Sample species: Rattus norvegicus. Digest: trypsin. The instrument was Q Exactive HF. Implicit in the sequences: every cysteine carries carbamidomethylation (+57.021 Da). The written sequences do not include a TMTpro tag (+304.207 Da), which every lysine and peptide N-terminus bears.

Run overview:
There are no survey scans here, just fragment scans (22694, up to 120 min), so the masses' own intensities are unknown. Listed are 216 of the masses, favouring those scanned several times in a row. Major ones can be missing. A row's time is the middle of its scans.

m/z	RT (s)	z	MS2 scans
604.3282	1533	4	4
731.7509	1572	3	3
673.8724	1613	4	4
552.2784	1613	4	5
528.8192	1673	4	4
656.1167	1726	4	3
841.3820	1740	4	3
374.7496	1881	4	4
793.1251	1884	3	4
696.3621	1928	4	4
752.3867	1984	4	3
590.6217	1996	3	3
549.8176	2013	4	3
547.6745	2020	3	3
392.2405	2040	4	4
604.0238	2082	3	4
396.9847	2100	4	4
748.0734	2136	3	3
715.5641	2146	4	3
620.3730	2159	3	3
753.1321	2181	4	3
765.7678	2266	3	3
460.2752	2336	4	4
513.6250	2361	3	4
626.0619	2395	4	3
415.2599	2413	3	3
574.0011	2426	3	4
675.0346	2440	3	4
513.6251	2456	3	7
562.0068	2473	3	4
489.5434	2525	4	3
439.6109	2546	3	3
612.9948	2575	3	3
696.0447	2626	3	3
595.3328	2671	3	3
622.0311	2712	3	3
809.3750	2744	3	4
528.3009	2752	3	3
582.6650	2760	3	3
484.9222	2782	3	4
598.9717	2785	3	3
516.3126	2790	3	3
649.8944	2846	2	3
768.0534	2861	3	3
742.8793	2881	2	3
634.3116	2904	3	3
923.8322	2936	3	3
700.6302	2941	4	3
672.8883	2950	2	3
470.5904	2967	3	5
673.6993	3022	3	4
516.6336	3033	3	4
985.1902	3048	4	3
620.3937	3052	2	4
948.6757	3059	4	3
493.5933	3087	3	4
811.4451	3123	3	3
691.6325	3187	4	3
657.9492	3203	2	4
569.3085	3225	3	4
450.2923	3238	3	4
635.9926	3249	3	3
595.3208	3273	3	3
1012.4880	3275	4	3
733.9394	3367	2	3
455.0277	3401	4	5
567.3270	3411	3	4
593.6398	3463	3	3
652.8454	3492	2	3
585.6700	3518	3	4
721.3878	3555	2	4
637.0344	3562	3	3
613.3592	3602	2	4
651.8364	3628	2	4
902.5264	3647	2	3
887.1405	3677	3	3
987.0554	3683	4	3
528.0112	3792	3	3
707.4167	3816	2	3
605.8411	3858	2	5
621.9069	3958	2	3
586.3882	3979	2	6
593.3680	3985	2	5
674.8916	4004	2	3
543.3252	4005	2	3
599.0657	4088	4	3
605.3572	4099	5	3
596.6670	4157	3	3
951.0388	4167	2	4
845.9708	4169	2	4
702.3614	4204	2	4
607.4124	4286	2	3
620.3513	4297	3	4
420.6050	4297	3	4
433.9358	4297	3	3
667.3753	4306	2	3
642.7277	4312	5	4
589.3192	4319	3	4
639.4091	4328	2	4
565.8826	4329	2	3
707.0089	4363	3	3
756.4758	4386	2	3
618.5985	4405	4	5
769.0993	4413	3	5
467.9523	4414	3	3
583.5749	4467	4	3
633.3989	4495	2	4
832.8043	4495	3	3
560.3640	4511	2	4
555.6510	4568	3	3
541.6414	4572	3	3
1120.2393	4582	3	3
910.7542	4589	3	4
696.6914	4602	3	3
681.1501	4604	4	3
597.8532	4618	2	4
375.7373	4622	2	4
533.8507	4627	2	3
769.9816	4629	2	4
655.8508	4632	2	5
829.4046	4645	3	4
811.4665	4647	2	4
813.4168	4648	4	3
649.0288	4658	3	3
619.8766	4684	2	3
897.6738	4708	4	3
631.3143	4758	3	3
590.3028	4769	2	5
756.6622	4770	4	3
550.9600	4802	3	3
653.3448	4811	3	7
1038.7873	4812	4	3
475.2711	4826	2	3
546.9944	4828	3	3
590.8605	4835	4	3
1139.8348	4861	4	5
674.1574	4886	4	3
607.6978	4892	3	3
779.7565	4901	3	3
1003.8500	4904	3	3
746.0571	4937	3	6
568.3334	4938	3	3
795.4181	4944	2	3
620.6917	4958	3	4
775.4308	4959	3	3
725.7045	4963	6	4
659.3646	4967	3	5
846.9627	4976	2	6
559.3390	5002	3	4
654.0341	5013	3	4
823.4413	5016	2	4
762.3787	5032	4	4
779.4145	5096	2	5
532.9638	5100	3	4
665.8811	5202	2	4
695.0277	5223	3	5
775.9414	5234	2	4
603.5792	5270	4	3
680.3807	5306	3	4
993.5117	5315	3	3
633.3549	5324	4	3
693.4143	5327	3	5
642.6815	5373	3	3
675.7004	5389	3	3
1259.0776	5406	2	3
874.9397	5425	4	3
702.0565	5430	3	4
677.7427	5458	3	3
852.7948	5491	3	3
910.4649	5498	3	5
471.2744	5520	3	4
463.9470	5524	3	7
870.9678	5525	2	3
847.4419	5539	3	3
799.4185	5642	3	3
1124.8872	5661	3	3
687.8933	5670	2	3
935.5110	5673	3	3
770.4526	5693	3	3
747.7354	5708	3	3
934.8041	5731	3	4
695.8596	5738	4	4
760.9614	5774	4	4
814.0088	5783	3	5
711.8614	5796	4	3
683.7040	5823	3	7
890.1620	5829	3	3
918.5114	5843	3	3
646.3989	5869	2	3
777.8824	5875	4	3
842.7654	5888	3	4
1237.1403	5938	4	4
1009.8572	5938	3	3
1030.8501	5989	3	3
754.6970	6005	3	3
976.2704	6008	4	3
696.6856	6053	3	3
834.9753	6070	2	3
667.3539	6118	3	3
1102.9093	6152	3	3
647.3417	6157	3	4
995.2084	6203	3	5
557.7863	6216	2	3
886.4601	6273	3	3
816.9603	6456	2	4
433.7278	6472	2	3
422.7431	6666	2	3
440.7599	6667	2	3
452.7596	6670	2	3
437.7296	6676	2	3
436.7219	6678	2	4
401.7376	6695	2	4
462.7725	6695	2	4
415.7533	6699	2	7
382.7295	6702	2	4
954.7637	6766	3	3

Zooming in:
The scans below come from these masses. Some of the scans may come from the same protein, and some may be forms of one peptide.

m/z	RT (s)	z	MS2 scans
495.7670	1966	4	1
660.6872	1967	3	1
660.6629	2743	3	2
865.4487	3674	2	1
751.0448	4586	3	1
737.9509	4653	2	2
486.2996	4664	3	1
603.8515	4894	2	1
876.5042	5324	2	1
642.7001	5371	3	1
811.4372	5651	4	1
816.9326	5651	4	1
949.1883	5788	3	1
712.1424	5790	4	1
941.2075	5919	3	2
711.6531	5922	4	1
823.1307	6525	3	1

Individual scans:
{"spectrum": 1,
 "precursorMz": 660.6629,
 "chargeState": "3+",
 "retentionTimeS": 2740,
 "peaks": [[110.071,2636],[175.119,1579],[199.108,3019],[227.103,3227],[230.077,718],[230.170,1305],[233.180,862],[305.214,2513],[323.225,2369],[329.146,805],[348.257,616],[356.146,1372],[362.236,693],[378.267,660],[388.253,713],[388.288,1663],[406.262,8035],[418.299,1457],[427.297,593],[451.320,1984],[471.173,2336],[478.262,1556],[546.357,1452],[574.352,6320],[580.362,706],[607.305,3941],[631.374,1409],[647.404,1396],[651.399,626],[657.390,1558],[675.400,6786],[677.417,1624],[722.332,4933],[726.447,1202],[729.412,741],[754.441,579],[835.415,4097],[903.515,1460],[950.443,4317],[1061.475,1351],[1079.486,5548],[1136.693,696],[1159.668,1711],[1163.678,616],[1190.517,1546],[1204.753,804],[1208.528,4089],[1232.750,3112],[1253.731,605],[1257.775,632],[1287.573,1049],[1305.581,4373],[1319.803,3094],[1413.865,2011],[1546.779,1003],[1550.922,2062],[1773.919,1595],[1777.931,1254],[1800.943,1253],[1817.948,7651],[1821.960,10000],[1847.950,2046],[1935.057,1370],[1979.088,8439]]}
Proposed sequence: TPATPEEDLDETTTR
Confidence in the match: very high
Protein: Janus kinase and microtubule-interacting protein 1 (Jakmip1, Q3SWS9)
Identified fragments: 175.119 y1; 199.108 int TP; 227.103 int PE; 305.214 intact tag; 356.146 int PEE; 378.267 a1; 406.262 b1; 471.173 int PEED; 478.262 y4; 546.357 a3; 574.352 b3; 607.305 y5; 647.404 a4; 657.390 b4-H2O; 675.400 b4; 722.332 y6; 754.441 b5-H2O; 835.415 y7; 950.443 y8; 1061.475 y9-H2O; 1079.486 y9; 1190.517 y10-H2O; 1208.528 y10; 1287.573 y11-H2O; 1305.581 y11

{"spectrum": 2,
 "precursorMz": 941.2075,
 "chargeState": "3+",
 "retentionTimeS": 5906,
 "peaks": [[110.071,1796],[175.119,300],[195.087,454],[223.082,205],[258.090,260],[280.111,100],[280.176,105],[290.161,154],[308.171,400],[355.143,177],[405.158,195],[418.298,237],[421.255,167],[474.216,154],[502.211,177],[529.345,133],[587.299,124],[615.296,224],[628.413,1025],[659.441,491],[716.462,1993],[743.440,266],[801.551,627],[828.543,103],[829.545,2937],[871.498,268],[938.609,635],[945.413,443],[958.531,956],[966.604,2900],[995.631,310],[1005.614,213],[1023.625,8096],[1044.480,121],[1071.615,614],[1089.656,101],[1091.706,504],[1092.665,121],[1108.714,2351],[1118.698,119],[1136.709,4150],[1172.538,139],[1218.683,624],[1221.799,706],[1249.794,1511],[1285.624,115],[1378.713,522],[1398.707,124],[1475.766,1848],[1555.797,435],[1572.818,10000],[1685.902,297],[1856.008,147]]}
Proposed sequence: LQLGIHGLIPPCFLSQDVQLLR
Confidence in the match: very high
Protein: Malic enzyme (Me3, A0A0G2K4C6)
Identified fragments: 110.071 immonium H; 175.119 y1; 195.087 int HG; 258.090 int PC; 308.171 int GIH; 355.143 int PPC; 405.158 int PCF; 418.298 b1; 421.255 int LGIH; 502.211 int PPCF; 529.345 y4; 615.296 int PPCFL; 628.413 y5; 659.441 b3; 716.462 b4; 743.440 y6; 801.551 a5; 829.545 b5; 871.498 y7; 938.609 a6; 958.531 y8; 966.604 b6; 995.631 a7; 1005.614 b7-H2O; 1023.625 b7; 1071.615 y9; 1108.714 a8; 1118.698 b8-H2O; 1136.709 b8; 1218.683 y10; 1221.799 a9; 1249.794 b9; 1378.713 y11; 1475.766 y12; 1555.797 y13-NH3; 1572.818 y13; 1685.902 y14; 1856.008 y16

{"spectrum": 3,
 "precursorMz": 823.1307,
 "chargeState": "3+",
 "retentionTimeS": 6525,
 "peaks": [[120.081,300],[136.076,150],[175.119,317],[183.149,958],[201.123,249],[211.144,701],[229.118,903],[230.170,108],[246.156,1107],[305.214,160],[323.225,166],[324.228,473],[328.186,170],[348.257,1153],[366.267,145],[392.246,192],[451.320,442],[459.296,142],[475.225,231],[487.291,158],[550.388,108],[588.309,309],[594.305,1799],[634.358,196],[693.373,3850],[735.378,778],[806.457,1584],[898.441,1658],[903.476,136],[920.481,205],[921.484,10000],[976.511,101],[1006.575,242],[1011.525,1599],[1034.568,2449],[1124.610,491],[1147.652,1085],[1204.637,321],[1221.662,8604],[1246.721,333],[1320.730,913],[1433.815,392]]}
Proposed sequence: SSDVLDILVPILYFLNDAR
Confidence in the match: very high
Protein: HID1 domain containing (Hid1, D4A0C3)
Identified fragments: 120.081 immonium F; 136.076 immonium Y; 175.119 y1; 183.149 int PI-CO; 201.123 int LD-CO; 211.144 int PI; 229.118 int LD; 246.156 y2; 305.214 intact tag; 324.228 int PIL; 328.186 int DVL; 392.246 b1; 475.225 y4; 487.291 int PILY; 588.309 y5; 594.305 b3; 634.358 int PILYF; 693.373 b4; 735.378 y6; 806.457 b5; 898.441 y7; 903.476 b6-H2O; 921.484 b6; 1006.575 a7; 1011.525 y8; 1034.568 b7; 1124.610 y9; 1147.652 b8; 1204.637 y10-NH3; 1221.662 y10; 1246.721 b9; 1320.730 y11; 1433.815 y12

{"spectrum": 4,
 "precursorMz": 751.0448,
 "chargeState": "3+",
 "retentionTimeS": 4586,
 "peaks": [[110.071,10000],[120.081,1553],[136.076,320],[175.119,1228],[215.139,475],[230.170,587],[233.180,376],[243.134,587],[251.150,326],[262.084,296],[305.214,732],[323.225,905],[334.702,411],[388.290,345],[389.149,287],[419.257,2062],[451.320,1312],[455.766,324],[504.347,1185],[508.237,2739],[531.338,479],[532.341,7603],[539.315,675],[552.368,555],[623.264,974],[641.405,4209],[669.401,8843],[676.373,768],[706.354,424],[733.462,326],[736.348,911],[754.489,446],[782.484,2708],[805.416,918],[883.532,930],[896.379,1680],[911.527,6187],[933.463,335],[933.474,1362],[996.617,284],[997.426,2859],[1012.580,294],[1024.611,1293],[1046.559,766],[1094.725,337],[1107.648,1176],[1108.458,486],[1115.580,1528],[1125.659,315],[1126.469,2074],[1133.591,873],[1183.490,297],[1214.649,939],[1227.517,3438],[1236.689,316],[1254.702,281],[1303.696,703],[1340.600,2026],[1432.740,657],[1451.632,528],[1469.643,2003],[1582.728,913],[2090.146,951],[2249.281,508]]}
Proposed sequence: NLHLELTETCLDMMAR
Confidence in the match: very high
Protein: Tuberin (Tsc2, P49816)
Identified fragments: 110.071 immonium H; 175.119 y1; 215.139 int LT; 243.134 int LE; 251.150 int LH; 262.084 int TC; 305.214 intact tag; 389.149 int CLD; 419.257 b1; 504.347 a2; 508.237 y4; 532.341 b2; 623.264 y5; 641.405 a3; 669.401 b3; 736.348 y6; 754.489 a4; 782.484 b4; 883.532 a5; 896.379 y7; 911.527 b5; 996.617 a6; 997.426 y8; 1024.611 b6; 1107.648 b7-H2O; 1108.458 y9-H2O; 1125.659 b7; 1126.469 y9; 1227.517 y10; 1236.689 b8-H2O; 1254.702 b8; 1340.600 y11; 1451.632 y12-H2O; 1469.643 y12; 1582.728 y13

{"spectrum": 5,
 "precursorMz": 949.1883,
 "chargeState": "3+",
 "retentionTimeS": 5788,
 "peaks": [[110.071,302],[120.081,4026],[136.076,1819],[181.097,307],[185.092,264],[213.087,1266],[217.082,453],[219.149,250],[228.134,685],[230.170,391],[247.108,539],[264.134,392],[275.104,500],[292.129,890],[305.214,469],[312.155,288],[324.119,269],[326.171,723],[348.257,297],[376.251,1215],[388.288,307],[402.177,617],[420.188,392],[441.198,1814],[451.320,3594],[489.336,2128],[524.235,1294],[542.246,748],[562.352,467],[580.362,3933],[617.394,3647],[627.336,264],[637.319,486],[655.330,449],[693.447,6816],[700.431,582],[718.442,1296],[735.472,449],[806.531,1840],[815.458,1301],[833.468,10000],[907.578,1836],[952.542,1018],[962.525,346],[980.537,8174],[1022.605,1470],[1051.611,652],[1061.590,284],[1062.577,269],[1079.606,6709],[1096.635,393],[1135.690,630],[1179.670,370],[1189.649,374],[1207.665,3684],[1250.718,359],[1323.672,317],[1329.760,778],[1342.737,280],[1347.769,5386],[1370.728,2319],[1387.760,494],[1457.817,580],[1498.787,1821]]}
Proposed sequence: AIQTDFVQYQPDLN(+0.98)TILEK
Confidence in the match: very high
Protein: Syntaphilin (Snph, B5DF41)
Identified fragments: 120.081 immonium F; 136.076 immonium Y; 185.092 int PD-CO; 213.087 int PD; 217.082 int TD; 228.134 int VQ; 264.134 int QY-CO; 292.129 int QY; 305.214 intact tag; 326.171 int PDL; 348.257 a1; 376.251 b1; 420.188 int QYQ; 441.198 int PDLN(+0.98); 451.320 y1; 489.336 b2; 542.246 int PDLN(+0.98)T; 562.352 y2-H2O; 580.362 y2; 617.394 b3; 655.330 int PDLN(+0.98)TI; 693.447 y3; 700.431 b4-H2O; 718.442 b4; 806.531 y4; 815.458 b5-H2O; 833.468 b5; 907.578 y5; 952.542 a6; 962.525 b6-H2O; 980.537 b6; 1022.605 y6; 1051.611 a7; 1061.590 b7-H2O; 1062.577 b7-NH3; 1079.606 b7; 1135.690 y7; 1179.670 a8; 1189.649 b8-H2O; 1207.665 b8; 1250.718 y8; 1329.760 y9-H2O; 1342.737 a9; 1347.769 y9; 1370.728 b9; 1457.817 y10-H2O; 1498.787 b10

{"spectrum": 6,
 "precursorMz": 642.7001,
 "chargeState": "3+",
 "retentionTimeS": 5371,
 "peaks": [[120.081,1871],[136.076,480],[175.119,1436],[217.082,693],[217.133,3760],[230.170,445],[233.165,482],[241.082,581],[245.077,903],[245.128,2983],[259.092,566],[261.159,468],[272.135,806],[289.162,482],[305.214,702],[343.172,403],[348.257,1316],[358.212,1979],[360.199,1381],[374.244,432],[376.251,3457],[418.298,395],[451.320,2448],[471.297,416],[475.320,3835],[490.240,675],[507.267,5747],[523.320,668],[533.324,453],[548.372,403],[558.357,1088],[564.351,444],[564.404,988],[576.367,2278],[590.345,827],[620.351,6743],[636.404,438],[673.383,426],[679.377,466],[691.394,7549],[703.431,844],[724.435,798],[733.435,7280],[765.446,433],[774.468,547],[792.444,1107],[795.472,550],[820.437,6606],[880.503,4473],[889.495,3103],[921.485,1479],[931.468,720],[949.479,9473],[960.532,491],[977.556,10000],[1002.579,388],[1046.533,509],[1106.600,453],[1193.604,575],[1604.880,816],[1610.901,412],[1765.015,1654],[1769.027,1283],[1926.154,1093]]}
Proposed sequence: LN(+0.98)GLADLEACIK
Confidence in the match: high
Protein: Prolyl endopeptidase-like (Prepl, Q5HZA6)
Identified fragments: 305.214 intact tag; 418.298 b1; 451.320 y1; 533.324 b2; 564.404 y2; 590.345 b3; 703.431 b4; 724.435 y3; 774.468 b5; 795.472 y4; 889.495 b6; 1002.579 b7

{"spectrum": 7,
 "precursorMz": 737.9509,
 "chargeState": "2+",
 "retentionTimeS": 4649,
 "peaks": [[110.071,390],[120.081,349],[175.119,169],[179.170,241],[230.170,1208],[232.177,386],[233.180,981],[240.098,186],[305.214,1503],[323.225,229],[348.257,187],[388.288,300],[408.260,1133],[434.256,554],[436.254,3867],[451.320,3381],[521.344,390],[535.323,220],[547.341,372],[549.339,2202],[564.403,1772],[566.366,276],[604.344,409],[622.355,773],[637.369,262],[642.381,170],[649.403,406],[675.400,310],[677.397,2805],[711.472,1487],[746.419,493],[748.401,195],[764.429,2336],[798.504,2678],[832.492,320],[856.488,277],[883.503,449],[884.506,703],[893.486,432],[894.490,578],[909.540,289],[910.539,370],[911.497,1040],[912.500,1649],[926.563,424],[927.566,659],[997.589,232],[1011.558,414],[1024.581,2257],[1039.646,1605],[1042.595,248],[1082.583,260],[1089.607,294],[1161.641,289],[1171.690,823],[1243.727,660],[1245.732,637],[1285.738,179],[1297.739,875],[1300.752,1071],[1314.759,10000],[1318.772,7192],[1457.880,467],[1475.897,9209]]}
Proposed sequence: MLQSFIK
Confidence in the match: very high
Protein: ATP synthase subunit ATP5MPL, mitochondrial (Atp5mpl, D3Z9R8)
Identified fragments: 120.081 immonium F; 305.214 intact tag; 408.260 a1; 436.254 b1; 451.320 y1; 521.344 a2; 549.339 b2; 564.403 y2; 649.403 a3; 677.397 b3; 711.472 y3; 746.419 b4-H2O; 764.429 b4; 798.504 y4; 883.503 a5; 893.486 b5-H2O; 909.540 y5-NH3; 911.497 b5; 926.563 y5; 1024.581 b6; 1039.646 y6

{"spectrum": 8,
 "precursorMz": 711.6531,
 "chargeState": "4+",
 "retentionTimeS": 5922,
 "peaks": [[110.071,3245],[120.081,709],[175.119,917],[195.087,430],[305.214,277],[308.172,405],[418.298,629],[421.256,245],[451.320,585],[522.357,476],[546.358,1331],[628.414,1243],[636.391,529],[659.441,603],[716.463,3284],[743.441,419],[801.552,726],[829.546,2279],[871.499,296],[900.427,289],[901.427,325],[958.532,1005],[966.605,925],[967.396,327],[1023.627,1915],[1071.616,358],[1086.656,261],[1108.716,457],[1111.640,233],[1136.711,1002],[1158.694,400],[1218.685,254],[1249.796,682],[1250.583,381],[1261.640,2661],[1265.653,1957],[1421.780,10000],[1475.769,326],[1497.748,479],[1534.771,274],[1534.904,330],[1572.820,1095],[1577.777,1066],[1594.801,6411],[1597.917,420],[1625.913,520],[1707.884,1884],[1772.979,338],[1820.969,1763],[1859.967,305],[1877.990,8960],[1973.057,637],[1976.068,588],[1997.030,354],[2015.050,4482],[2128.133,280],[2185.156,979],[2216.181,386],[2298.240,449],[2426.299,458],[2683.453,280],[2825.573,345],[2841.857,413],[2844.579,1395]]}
Proposed sequence: no confident match

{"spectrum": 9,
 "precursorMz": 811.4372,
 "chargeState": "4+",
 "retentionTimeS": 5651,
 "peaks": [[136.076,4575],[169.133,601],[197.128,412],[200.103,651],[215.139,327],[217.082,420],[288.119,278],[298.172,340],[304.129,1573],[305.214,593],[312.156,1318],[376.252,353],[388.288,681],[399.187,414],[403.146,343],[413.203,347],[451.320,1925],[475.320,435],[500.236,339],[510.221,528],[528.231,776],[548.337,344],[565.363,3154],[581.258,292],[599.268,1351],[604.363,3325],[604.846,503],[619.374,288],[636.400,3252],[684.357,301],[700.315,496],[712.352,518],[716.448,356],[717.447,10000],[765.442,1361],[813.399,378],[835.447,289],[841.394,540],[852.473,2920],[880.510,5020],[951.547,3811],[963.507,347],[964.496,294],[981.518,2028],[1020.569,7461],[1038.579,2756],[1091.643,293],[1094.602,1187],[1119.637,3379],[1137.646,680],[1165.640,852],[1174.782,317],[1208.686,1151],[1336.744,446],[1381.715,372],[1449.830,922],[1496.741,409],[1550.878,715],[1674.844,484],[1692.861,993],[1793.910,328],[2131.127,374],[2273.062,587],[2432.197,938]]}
Proposed sequence: AVEIYASVAQLTPVDSEALESEANK
Confidence in the match: very high
Protein: Laminin subunit gamma-1 (Lamc1, F1MAA7)
Identified fragments: 136.076 immonium Y; 169.133 int PV-CO; 197.128 int PV; 200.103 int AQ; 215.139 int LT; 217.082 int SE; 288.119 int SEA; 305.214 intact tag; 312.156 int PVD; 376.252 b1; 399.187 int PVDS; 403.146 int DSEA; 413.203 int TPVD; 451.320 y1; 475.320 b2; 528.231 int PVDSE; 548.337 y2-NH3; 565.363 y2; 599.268 int PVDSEA; 604.363 b3; 619.374 y3-NH3; 636.400 y3; 717.447 b4; 765.442 y4; 835.447 y5-NH3; 852.473 y5; 880.510 b5; 951.547 b6; 963.507 y6-H2O; 964.496 y6-NH3; 981.518 y6; 1020.569 b7-H2O; 1038.579 b7; 1094.602 y7; 1119.637 b8-H2O; 1137.646 b8; 1165.640 y8; 1208.686 b9; 1336.744 b10; 1381.715 y10; 1449.830 b11; 1496.741 y11; 1550.878 b12; 1674.844 y13-H2O; 1692.861 y13; 1793.910 y14; 2131.127 b18-H2O

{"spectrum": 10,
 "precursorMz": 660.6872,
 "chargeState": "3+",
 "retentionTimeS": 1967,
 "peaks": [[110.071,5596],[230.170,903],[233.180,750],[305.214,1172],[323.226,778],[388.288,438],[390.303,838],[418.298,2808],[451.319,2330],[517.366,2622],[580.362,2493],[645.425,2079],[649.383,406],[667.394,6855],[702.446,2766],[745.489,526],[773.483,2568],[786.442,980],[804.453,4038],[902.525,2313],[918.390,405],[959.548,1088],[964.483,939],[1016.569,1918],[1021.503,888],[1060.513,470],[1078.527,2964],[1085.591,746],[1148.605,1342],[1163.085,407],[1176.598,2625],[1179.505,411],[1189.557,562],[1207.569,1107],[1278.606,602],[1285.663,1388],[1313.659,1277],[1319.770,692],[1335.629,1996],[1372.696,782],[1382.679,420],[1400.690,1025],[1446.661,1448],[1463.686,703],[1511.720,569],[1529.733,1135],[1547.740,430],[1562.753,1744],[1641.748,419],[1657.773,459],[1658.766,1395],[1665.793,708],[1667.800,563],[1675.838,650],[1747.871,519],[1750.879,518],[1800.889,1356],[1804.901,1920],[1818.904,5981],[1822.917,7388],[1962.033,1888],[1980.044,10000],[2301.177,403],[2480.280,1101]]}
Proposed sequence: LVQGAEGGCHSEK
Confidence in the match: very high
Protein: HID1 domain containing (Hid1, D4A0C3)
Identified fragments: 110.071 immonium H; 305.214 intact tag; 390.303 a1; 418.298 b1; 451.319 y1; 517.366 b2; 580.362 y2; 645.425 b3; 649.383 y3-H2O; 667.394 y3; 702.446 b4; 745.489 a5; 773.483 b5; 786.442 y4-H2O; 804.453 y4; 902.525 b6; 959.548 b7; 964.483 y5; 1016.569 b8; 1021.503 y6; 1060.513 y7-H2O; 1078.527 y7; 1148.605 a9; 1176.598 b9; 1189.557 y8-H2O; 1207.569 y8; 1278.606 y9; 1285.663 a10; 1313.659 b10; 1335.629 y10; 1372.696 a11; 1382.679 b11-H2O; 1400.690 b11; 1446.661 y11-NH3; 1463.686 y11; 1511.720 b12-H2O; 1529.733 b12; 1562.753 y12; 1980.044 prec

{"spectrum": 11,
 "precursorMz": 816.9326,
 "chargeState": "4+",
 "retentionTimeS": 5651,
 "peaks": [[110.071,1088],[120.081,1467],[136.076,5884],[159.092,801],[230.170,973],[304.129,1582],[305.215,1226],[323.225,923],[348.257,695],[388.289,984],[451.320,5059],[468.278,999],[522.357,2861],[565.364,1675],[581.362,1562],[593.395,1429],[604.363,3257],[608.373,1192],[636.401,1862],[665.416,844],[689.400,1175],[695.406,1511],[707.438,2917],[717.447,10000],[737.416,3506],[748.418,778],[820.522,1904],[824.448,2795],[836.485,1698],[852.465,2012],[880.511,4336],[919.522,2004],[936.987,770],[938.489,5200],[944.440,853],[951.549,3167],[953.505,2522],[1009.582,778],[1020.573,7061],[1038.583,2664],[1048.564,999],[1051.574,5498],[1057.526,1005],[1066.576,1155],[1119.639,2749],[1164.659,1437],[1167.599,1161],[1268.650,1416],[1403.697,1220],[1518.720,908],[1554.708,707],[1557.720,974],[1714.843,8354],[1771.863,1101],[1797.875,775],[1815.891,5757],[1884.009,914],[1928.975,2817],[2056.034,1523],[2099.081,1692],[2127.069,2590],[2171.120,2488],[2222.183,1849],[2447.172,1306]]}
Relative to scan 9, the neutral mass is about 21.98 Da heavier. Shared peaks include scan 9's b3, b4, b5, b6, b7, y1, y2 and y3. Shifted by that mass: scan 9's y11 to 1518.720, y13 to 1714.843, y14 to 1815.891.
Proposed sequence: AVEIYASVAQLTPVDSEALESEANK with a sodium ion in place of a proton (+21.982 Da) (unlocalised)
Confidence in the match: high
Protein: Laminin subunit gamma-1 (Lamc1, F1MAA7)
Identified fragments: 136.076 immonium Y; 305.215 intact tag; 348.257 a1; 451.320 y1; 565.364 y2; 604.363 b3; 636.401 y3; 717.447 b4; 748.418 y4-NH3; 880.511 b5; 951.549 b6; 1020.573 b7-H2O; 1038.583 b7; 1119.639 b8-H2O; 1518.720 y11; 1714.843 y13; 1797.875 y14-H2O; 1815.891 y14; 1884.009 b15; 1928.975 y15; 2171.120 b18

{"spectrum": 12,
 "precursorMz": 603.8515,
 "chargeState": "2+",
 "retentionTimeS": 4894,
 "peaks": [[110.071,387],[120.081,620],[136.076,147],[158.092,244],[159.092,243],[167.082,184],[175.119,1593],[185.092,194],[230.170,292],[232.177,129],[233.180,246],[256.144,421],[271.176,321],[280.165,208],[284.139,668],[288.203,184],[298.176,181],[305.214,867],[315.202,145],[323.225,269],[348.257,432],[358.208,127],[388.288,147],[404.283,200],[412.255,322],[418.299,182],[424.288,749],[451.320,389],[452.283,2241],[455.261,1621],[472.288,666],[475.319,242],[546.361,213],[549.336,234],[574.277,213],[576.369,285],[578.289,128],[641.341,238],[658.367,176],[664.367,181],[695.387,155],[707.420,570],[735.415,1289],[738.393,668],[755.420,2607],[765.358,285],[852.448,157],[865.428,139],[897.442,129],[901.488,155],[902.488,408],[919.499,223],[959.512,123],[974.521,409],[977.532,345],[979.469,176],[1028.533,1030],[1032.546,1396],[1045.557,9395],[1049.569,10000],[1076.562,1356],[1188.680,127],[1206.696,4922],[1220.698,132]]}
Proposed sequence: FPWPSLR
Confidence in the match: very high
Protein: E3 ubiquitin-protein ligase AMFR (Amfr, A0A0G2K437)
Identified fragments: 120.081 immonium F; 158.092 y1-NH3; 159.092 immonium W; 175.119 y1; 271.176 y2-NH3; 280.165 int PSL-H2O; 288.203 y2; 298.176 int PSL; 305.214 intact tag; 358.208 y3-NH3; 424.288 a1; 452.283 b1; 455.261 y4-NH3; 472.288 y4; 549.336 b2; 641.341 y5-NH3; 658.367 y5; 707.420 a3; 735.415 b3; 738.393 y6-NH3; 755.420 y6; 901.488 b5-H2O; 919.499 b5; 1206.696 prec

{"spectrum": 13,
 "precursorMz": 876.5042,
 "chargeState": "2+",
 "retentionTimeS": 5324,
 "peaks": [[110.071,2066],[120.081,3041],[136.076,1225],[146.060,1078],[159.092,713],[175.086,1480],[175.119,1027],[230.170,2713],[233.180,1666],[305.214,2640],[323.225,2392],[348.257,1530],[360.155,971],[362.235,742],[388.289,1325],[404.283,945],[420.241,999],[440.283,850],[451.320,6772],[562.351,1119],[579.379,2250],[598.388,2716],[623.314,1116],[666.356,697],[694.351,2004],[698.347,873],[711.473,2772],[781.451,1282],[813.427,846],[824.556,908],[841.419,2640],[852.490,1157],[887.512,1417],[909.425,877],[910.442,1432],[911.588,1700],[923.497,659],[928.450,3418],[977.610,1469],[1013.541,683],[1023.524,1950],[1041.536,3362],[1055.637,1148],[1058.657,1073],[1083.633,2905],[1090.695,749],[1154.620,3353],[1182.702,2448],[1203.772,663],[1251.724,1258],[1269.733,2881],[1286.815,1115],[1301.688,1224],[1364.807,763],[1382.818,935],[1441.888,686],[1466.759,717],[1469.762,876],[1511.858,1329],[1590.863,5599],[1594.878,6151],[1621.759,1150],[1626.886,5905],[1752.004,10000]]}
Proposed sequence: GTCAFSILFK
Confidence in the match: very high
Protein: GTPase activating protein and VPS9 domains 1 (Gapvd1, D4A022)
Identified fragments: 120.081 immonium F; 305.214 intact tag; 362.235 b1; 451.320 y1; 598.388 y2; 623.314 b3; 666.356 a4; 694.351 b4; 711.473 y3; 813.427 a5; 824.556 y4; 841.419 b5; 910.442 b6-H2O; 911.588 y5; 928.450 b6; 1013.541 a7; 1023.524 b7-H2O; 1041.536 b7; 1058.657 y6; 1154.620 b8; 1301.688 b9; 1752.004 prec

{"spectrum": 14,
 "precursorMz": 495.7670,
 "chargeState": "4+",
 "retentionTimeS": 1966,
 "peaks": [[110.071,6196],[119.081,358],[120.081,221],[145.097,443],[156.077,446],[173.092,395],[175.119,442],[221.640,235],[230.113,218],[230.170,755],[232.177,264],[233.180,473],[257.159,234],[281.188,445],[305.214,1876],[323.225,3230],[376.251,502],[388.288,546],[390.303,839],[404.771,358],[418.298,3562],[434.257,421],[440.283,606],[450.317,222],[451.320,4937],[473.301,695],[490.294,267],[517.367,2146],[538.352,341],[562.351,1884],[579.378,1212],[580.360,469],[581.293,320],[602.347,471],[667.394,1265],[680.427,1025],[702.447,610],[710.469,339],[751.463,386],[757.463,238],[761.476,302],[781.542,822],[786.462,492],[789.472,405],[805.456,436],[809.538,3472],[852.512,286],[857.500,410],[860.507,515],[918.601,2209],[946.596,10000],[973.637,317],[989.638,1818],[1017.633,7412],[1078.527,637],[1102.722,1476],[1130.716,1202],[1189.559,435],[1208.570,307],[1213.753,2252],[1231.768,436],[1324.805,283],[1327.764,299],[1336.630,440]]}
Same neutral mass as scan 10, at another charge and at about the same time. Recurring here: scan 10's b1, b2, b4, y1, y2, y3 and y7.
Proposed sequence: LVQGAEGGCHSEK
Confidence in the match: very high
Protein: HID1 domain containing (Hid1, D4A0C3)
Identified fragments: 110.071 immonium H; 305.214 intact tag; 390.303 a1; 418.298 b1; 451.320 y1; 517.367 b2; 562.351 y2-H2O; 580.360 y2; 667.394 y3; 702.447 b4; 1078.527 y7; 1189.559 y8-H2O

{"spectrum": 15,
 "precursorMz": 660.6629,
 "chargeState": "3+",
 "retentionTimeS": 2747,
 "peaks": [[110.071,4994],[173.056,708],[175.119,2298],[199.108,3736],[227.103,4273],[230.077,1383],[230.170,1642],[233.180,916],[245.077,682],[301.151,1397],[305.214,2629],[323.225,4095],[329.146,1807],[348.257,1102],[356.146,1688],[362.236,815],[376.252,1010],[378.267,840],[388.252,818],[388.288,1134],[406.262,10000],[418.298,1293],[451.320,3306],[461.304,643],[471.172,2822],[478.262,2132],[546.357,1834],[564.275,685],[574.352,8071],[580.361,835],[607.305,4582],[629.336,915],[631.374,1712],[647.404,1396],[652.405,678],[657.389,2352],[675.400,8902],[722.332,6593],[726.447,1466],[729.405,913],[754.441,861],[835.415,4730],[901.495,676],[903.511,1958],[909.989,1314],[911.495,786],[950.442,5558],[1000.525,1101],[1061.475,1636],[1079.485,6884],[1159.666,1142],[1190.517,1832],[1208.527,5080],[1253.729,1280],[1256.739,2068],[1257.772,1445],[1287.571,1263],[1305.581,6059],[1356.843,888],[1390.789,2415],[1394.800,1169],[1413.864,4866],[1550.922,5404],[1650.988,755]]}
The same precursor as scan 1 and at about the same time. Recurring here: scan 1's y4, y5, y6, y7, y8, y9, y10 and y11.
Proposed sequence: TPATPEEDLDETTTR
Confidence in the match: very high
Protein: Janus kinase and microtubule-interacting protein 1 (Jakmip1, Q3SWS9)
Identified fragments: 175.119 y1; 199.108 int TP; 227.103 int PE; 245.077 int ED; 305.214 intact tag; 356.146 int PEE; 378.267 a1; 406.262 b1; 471.172 int PEED; 478.262 y4; 546.357 a3; 574.352 b3; 607.305 y5; 647.404 a4; 657.389 b4-H2O; 675.400 b4; 722.332 y6; 754.441 b5-H2O; 835.415 y7; 901.495 b6; 950.442 y8; 1061.475 y9-H2O; 1079.485 y9; 1190.517 y10-H2O; 1208.527 y10; 1287.571 y11-H2O; 1305.581 y11

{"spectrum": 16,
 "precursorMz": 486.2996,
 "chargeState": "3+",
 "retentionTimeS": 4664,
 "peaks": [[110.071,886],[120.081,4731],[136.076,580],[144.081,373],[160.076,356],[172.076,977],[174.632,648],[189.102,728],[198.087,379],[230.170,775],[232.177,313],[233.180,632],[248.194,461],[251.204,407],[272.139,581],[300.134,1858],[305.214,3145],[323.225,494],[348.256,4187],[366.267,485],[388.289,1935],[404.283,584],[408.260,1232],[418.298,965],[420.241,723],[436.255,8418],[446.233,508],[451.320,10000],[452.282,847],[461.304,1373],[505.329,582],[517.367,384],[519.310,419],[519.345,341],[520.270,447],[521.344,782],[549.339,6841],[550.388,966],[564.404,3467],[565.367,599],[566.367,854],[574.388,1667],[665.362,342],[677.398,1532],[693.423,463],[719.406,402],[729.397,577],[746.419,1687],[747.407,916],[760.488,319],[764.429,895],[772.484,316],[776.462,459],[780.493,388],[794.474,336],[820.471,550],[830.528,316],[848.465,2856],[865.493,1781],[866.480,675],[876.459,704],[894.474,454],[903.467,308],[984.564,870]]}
Relative to scan 7, the neutral mass is about 18.01 Da lighter. Recurring here: scan 7's b1, b2, b3, y1 and y2. Shifted by that mass: that scan's b4 to 746.419, y4 to 780.493.
Proposed sequence: MLQS(-18.01)FIK
Confidence in the match: moderate
Protein: ATP synthase subunit ATP5MPL, mitochondrial (Atp5mpl, D3Z9R8), if the peptide is right
Identified fragments: 120.081 immonium F; 198.087 int QS(-18.01); 305.214 intact tag; 408.260 a1; 436.255 b1; 451.320 y1; 521.344 a2; 549.339 b2; 564.404 y2; 677.398 b3; 729.397 b4-NH3; 746.419 b4; 780.493 y4; 876.459 b5-NH3

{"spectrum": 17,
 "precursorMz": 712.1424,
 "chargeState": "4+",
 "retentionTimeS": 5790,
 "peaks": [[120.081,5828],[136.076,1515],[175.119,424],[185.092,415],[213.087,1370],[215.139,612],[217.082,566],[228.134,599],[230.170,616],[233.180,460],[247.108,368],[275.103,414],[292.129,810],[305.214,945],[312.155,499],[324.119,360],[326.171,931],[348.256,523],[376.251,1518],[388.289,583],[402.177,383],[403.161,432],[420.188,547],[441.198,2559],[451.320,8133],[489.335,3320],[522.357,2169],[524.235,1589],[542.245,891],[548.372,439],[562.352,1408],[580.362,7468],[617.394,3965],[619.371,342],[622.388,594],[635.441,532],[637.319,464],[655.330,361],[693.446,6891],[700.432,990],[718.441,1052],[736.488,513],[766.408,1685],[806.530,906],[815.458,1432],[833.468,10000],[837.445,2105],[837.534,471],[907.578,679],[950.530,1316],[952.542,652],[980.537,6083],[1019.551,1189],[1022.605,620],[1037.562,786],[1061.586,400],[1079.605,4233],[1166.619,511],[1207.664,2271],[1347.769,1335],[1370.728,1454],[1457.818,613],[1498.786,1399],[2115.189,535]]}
Same neutral mass as scan 5, at another charge and at about the same time. Shared peaks include that scan's b10, y1, y2, y3, y4, y5, y6 and y9.
Proposed sequence: AIQTDFVQYQPDLN(+0.98)TILEK
Confidence in the match: very high
Protein: Syntaphilin (Snph, B5DF41)
Identified fragments: 120.081 immonium F; 136.076 immonium Y; 185.092 int PD-CO; 213.087 int PD; 215.139 int TI; 217.082 int TD; 228.134 int VQ; 292.129 int QY; 305.214 intact tag; 326.171 int PDL; 348.256 a1; 376.251 b1; 420.188 int QYQ; 441.198 int PDLN(+0.98); 451.320 y1; 489.335 b2; 542.245 int PDLN(+0.98)T; 562.352 y2-H2O; 580.362 y2; 617.394 b3; 655.330 int PDLN(+0.98)TI; 693.446 y3; 700.432 b4-H2O; 718.441 b4; 806.530 y4; 815.458 b5-H2O; 833.468 b5; 907.578 y5; 952.542 a6; 980.537 b6; 1022.605 y6; 1061.586 b7-H2O; 1079.605 b7; 1207.664 b8; 1347.769 y9; 1370.728 b9; 1457.818 y10-H2O; 1498.786 b10

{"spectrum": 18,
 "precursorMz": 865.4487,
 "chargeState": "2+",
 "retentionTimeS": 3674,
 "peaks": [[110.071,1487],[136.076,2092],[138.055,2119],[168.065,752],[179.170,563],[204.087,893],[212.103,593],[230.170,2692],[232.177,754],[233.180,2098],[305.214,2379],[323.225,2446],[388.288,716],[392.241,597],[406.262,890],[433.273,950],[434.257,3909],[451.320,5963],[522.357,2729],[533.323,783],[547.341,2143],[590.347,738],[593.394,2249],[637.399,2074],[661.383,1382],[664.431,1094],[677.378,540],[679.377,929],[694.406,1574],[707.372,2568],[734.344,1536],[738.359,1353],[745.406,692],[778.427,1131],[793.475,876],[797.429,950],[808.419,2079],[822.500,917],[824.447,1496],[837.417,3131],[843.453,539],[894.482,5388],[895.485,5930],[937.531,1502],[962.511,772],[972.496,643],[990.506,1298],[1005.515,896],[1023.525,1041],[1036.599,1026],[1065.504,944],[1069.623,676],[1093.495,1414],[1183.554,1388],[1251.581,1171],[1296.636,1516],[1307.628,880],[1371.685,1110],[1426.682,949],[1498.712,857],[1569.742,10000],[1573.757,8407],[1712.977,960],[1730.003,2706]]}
Proposed sequence: ELCEPCWK
Confidence in the match: very high
Protein: Tuberin (Tsc2, P49816)
Identified fragments: 305.214 intact tag; 406.262 a1; 434.257 b1; 451.320 y1; 547.341 b2; 637.399 y2; 679.377 a3; 707.372 b3; 797.429 y3; 894.482 y4; 895.485 y4 iso1; 1005.515 y5-H2O; 1023.525 y5; 1065.504 a6; 1093.495 b6; 1183.554 y6; 1296.636 y7
Probably co-isolated: QVEYLVNEK, charge 2, m/z 865.50; its peaks: 661.383 b3; 694.406 y3; 793.475 y4; 824.447 b4; 937.531 b5; 1036.599 b6; 1069.623 y6

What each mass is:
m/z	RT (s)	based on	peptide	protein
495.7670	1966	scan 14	LVQGAEGGCHSEK	Hid1
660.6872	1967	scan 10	LVQGAEGGCHSEK	Hid1
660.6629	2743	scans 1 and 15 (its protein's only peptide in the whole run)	TPATPEEDLDETTTR	Jakmip1 (rests on one peptide)
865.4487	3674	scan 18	ELCEPCWK	Tsc2
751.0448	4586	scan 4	NLHLELTETCLDMMAR	Tsc2
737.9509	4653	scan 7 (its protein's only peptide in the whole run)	MLQSFIK	Atp5mpl (rests on one peptide)
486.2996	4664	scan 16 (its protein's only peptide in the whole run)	MLQS(-18.01)FIK (uncertain)	Atp5mpl, if the peptide is right (rests on one peptide)
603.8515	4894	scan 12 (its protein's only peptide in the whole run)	FPWPSLR	Amfr (rests on one peptide)
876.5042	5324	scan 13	GTCAFSILFK	Gapvd1
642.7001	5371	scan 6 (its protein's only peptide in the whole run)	LN(+0.98)GLADLEACIK	Prepl (rests on one peptide)
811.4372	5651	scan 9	AVEIYASVAQLTPVDSEALESEANK	Lamc1
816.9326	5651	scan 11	AVEIYASVAQLTPVDSEALESEANK, carrying a sodium ion in place of a proton (+21.982 Da) at an undetermined site	Lamc1
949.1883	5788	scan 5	AIQTDFVQYQPDLN(+0.98)TILEK	Snph
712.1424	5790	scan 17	AIQTDFVQYQPDLN(+0.98)TILEK	Snph
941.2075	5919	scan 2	LQLGIHGLIPPCFLSQDVQLLR	Me3
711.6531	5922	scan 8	no label	-
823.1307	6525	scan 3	SSDVLDILVPILYFLNDAR	Hid1

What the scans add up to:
- Scans 3, 10 and 14: 2 peptides of HID1 domain containing (Hid1, D4A0C3). These scans cover residues 77-89 and 392-410 of its 788 residues.
- Scans 4 and 18: 2 peptides of Tuberin (Tsc2, P49816). These scans cover residues 251-258 and 1017-1032 of its 1809 residues.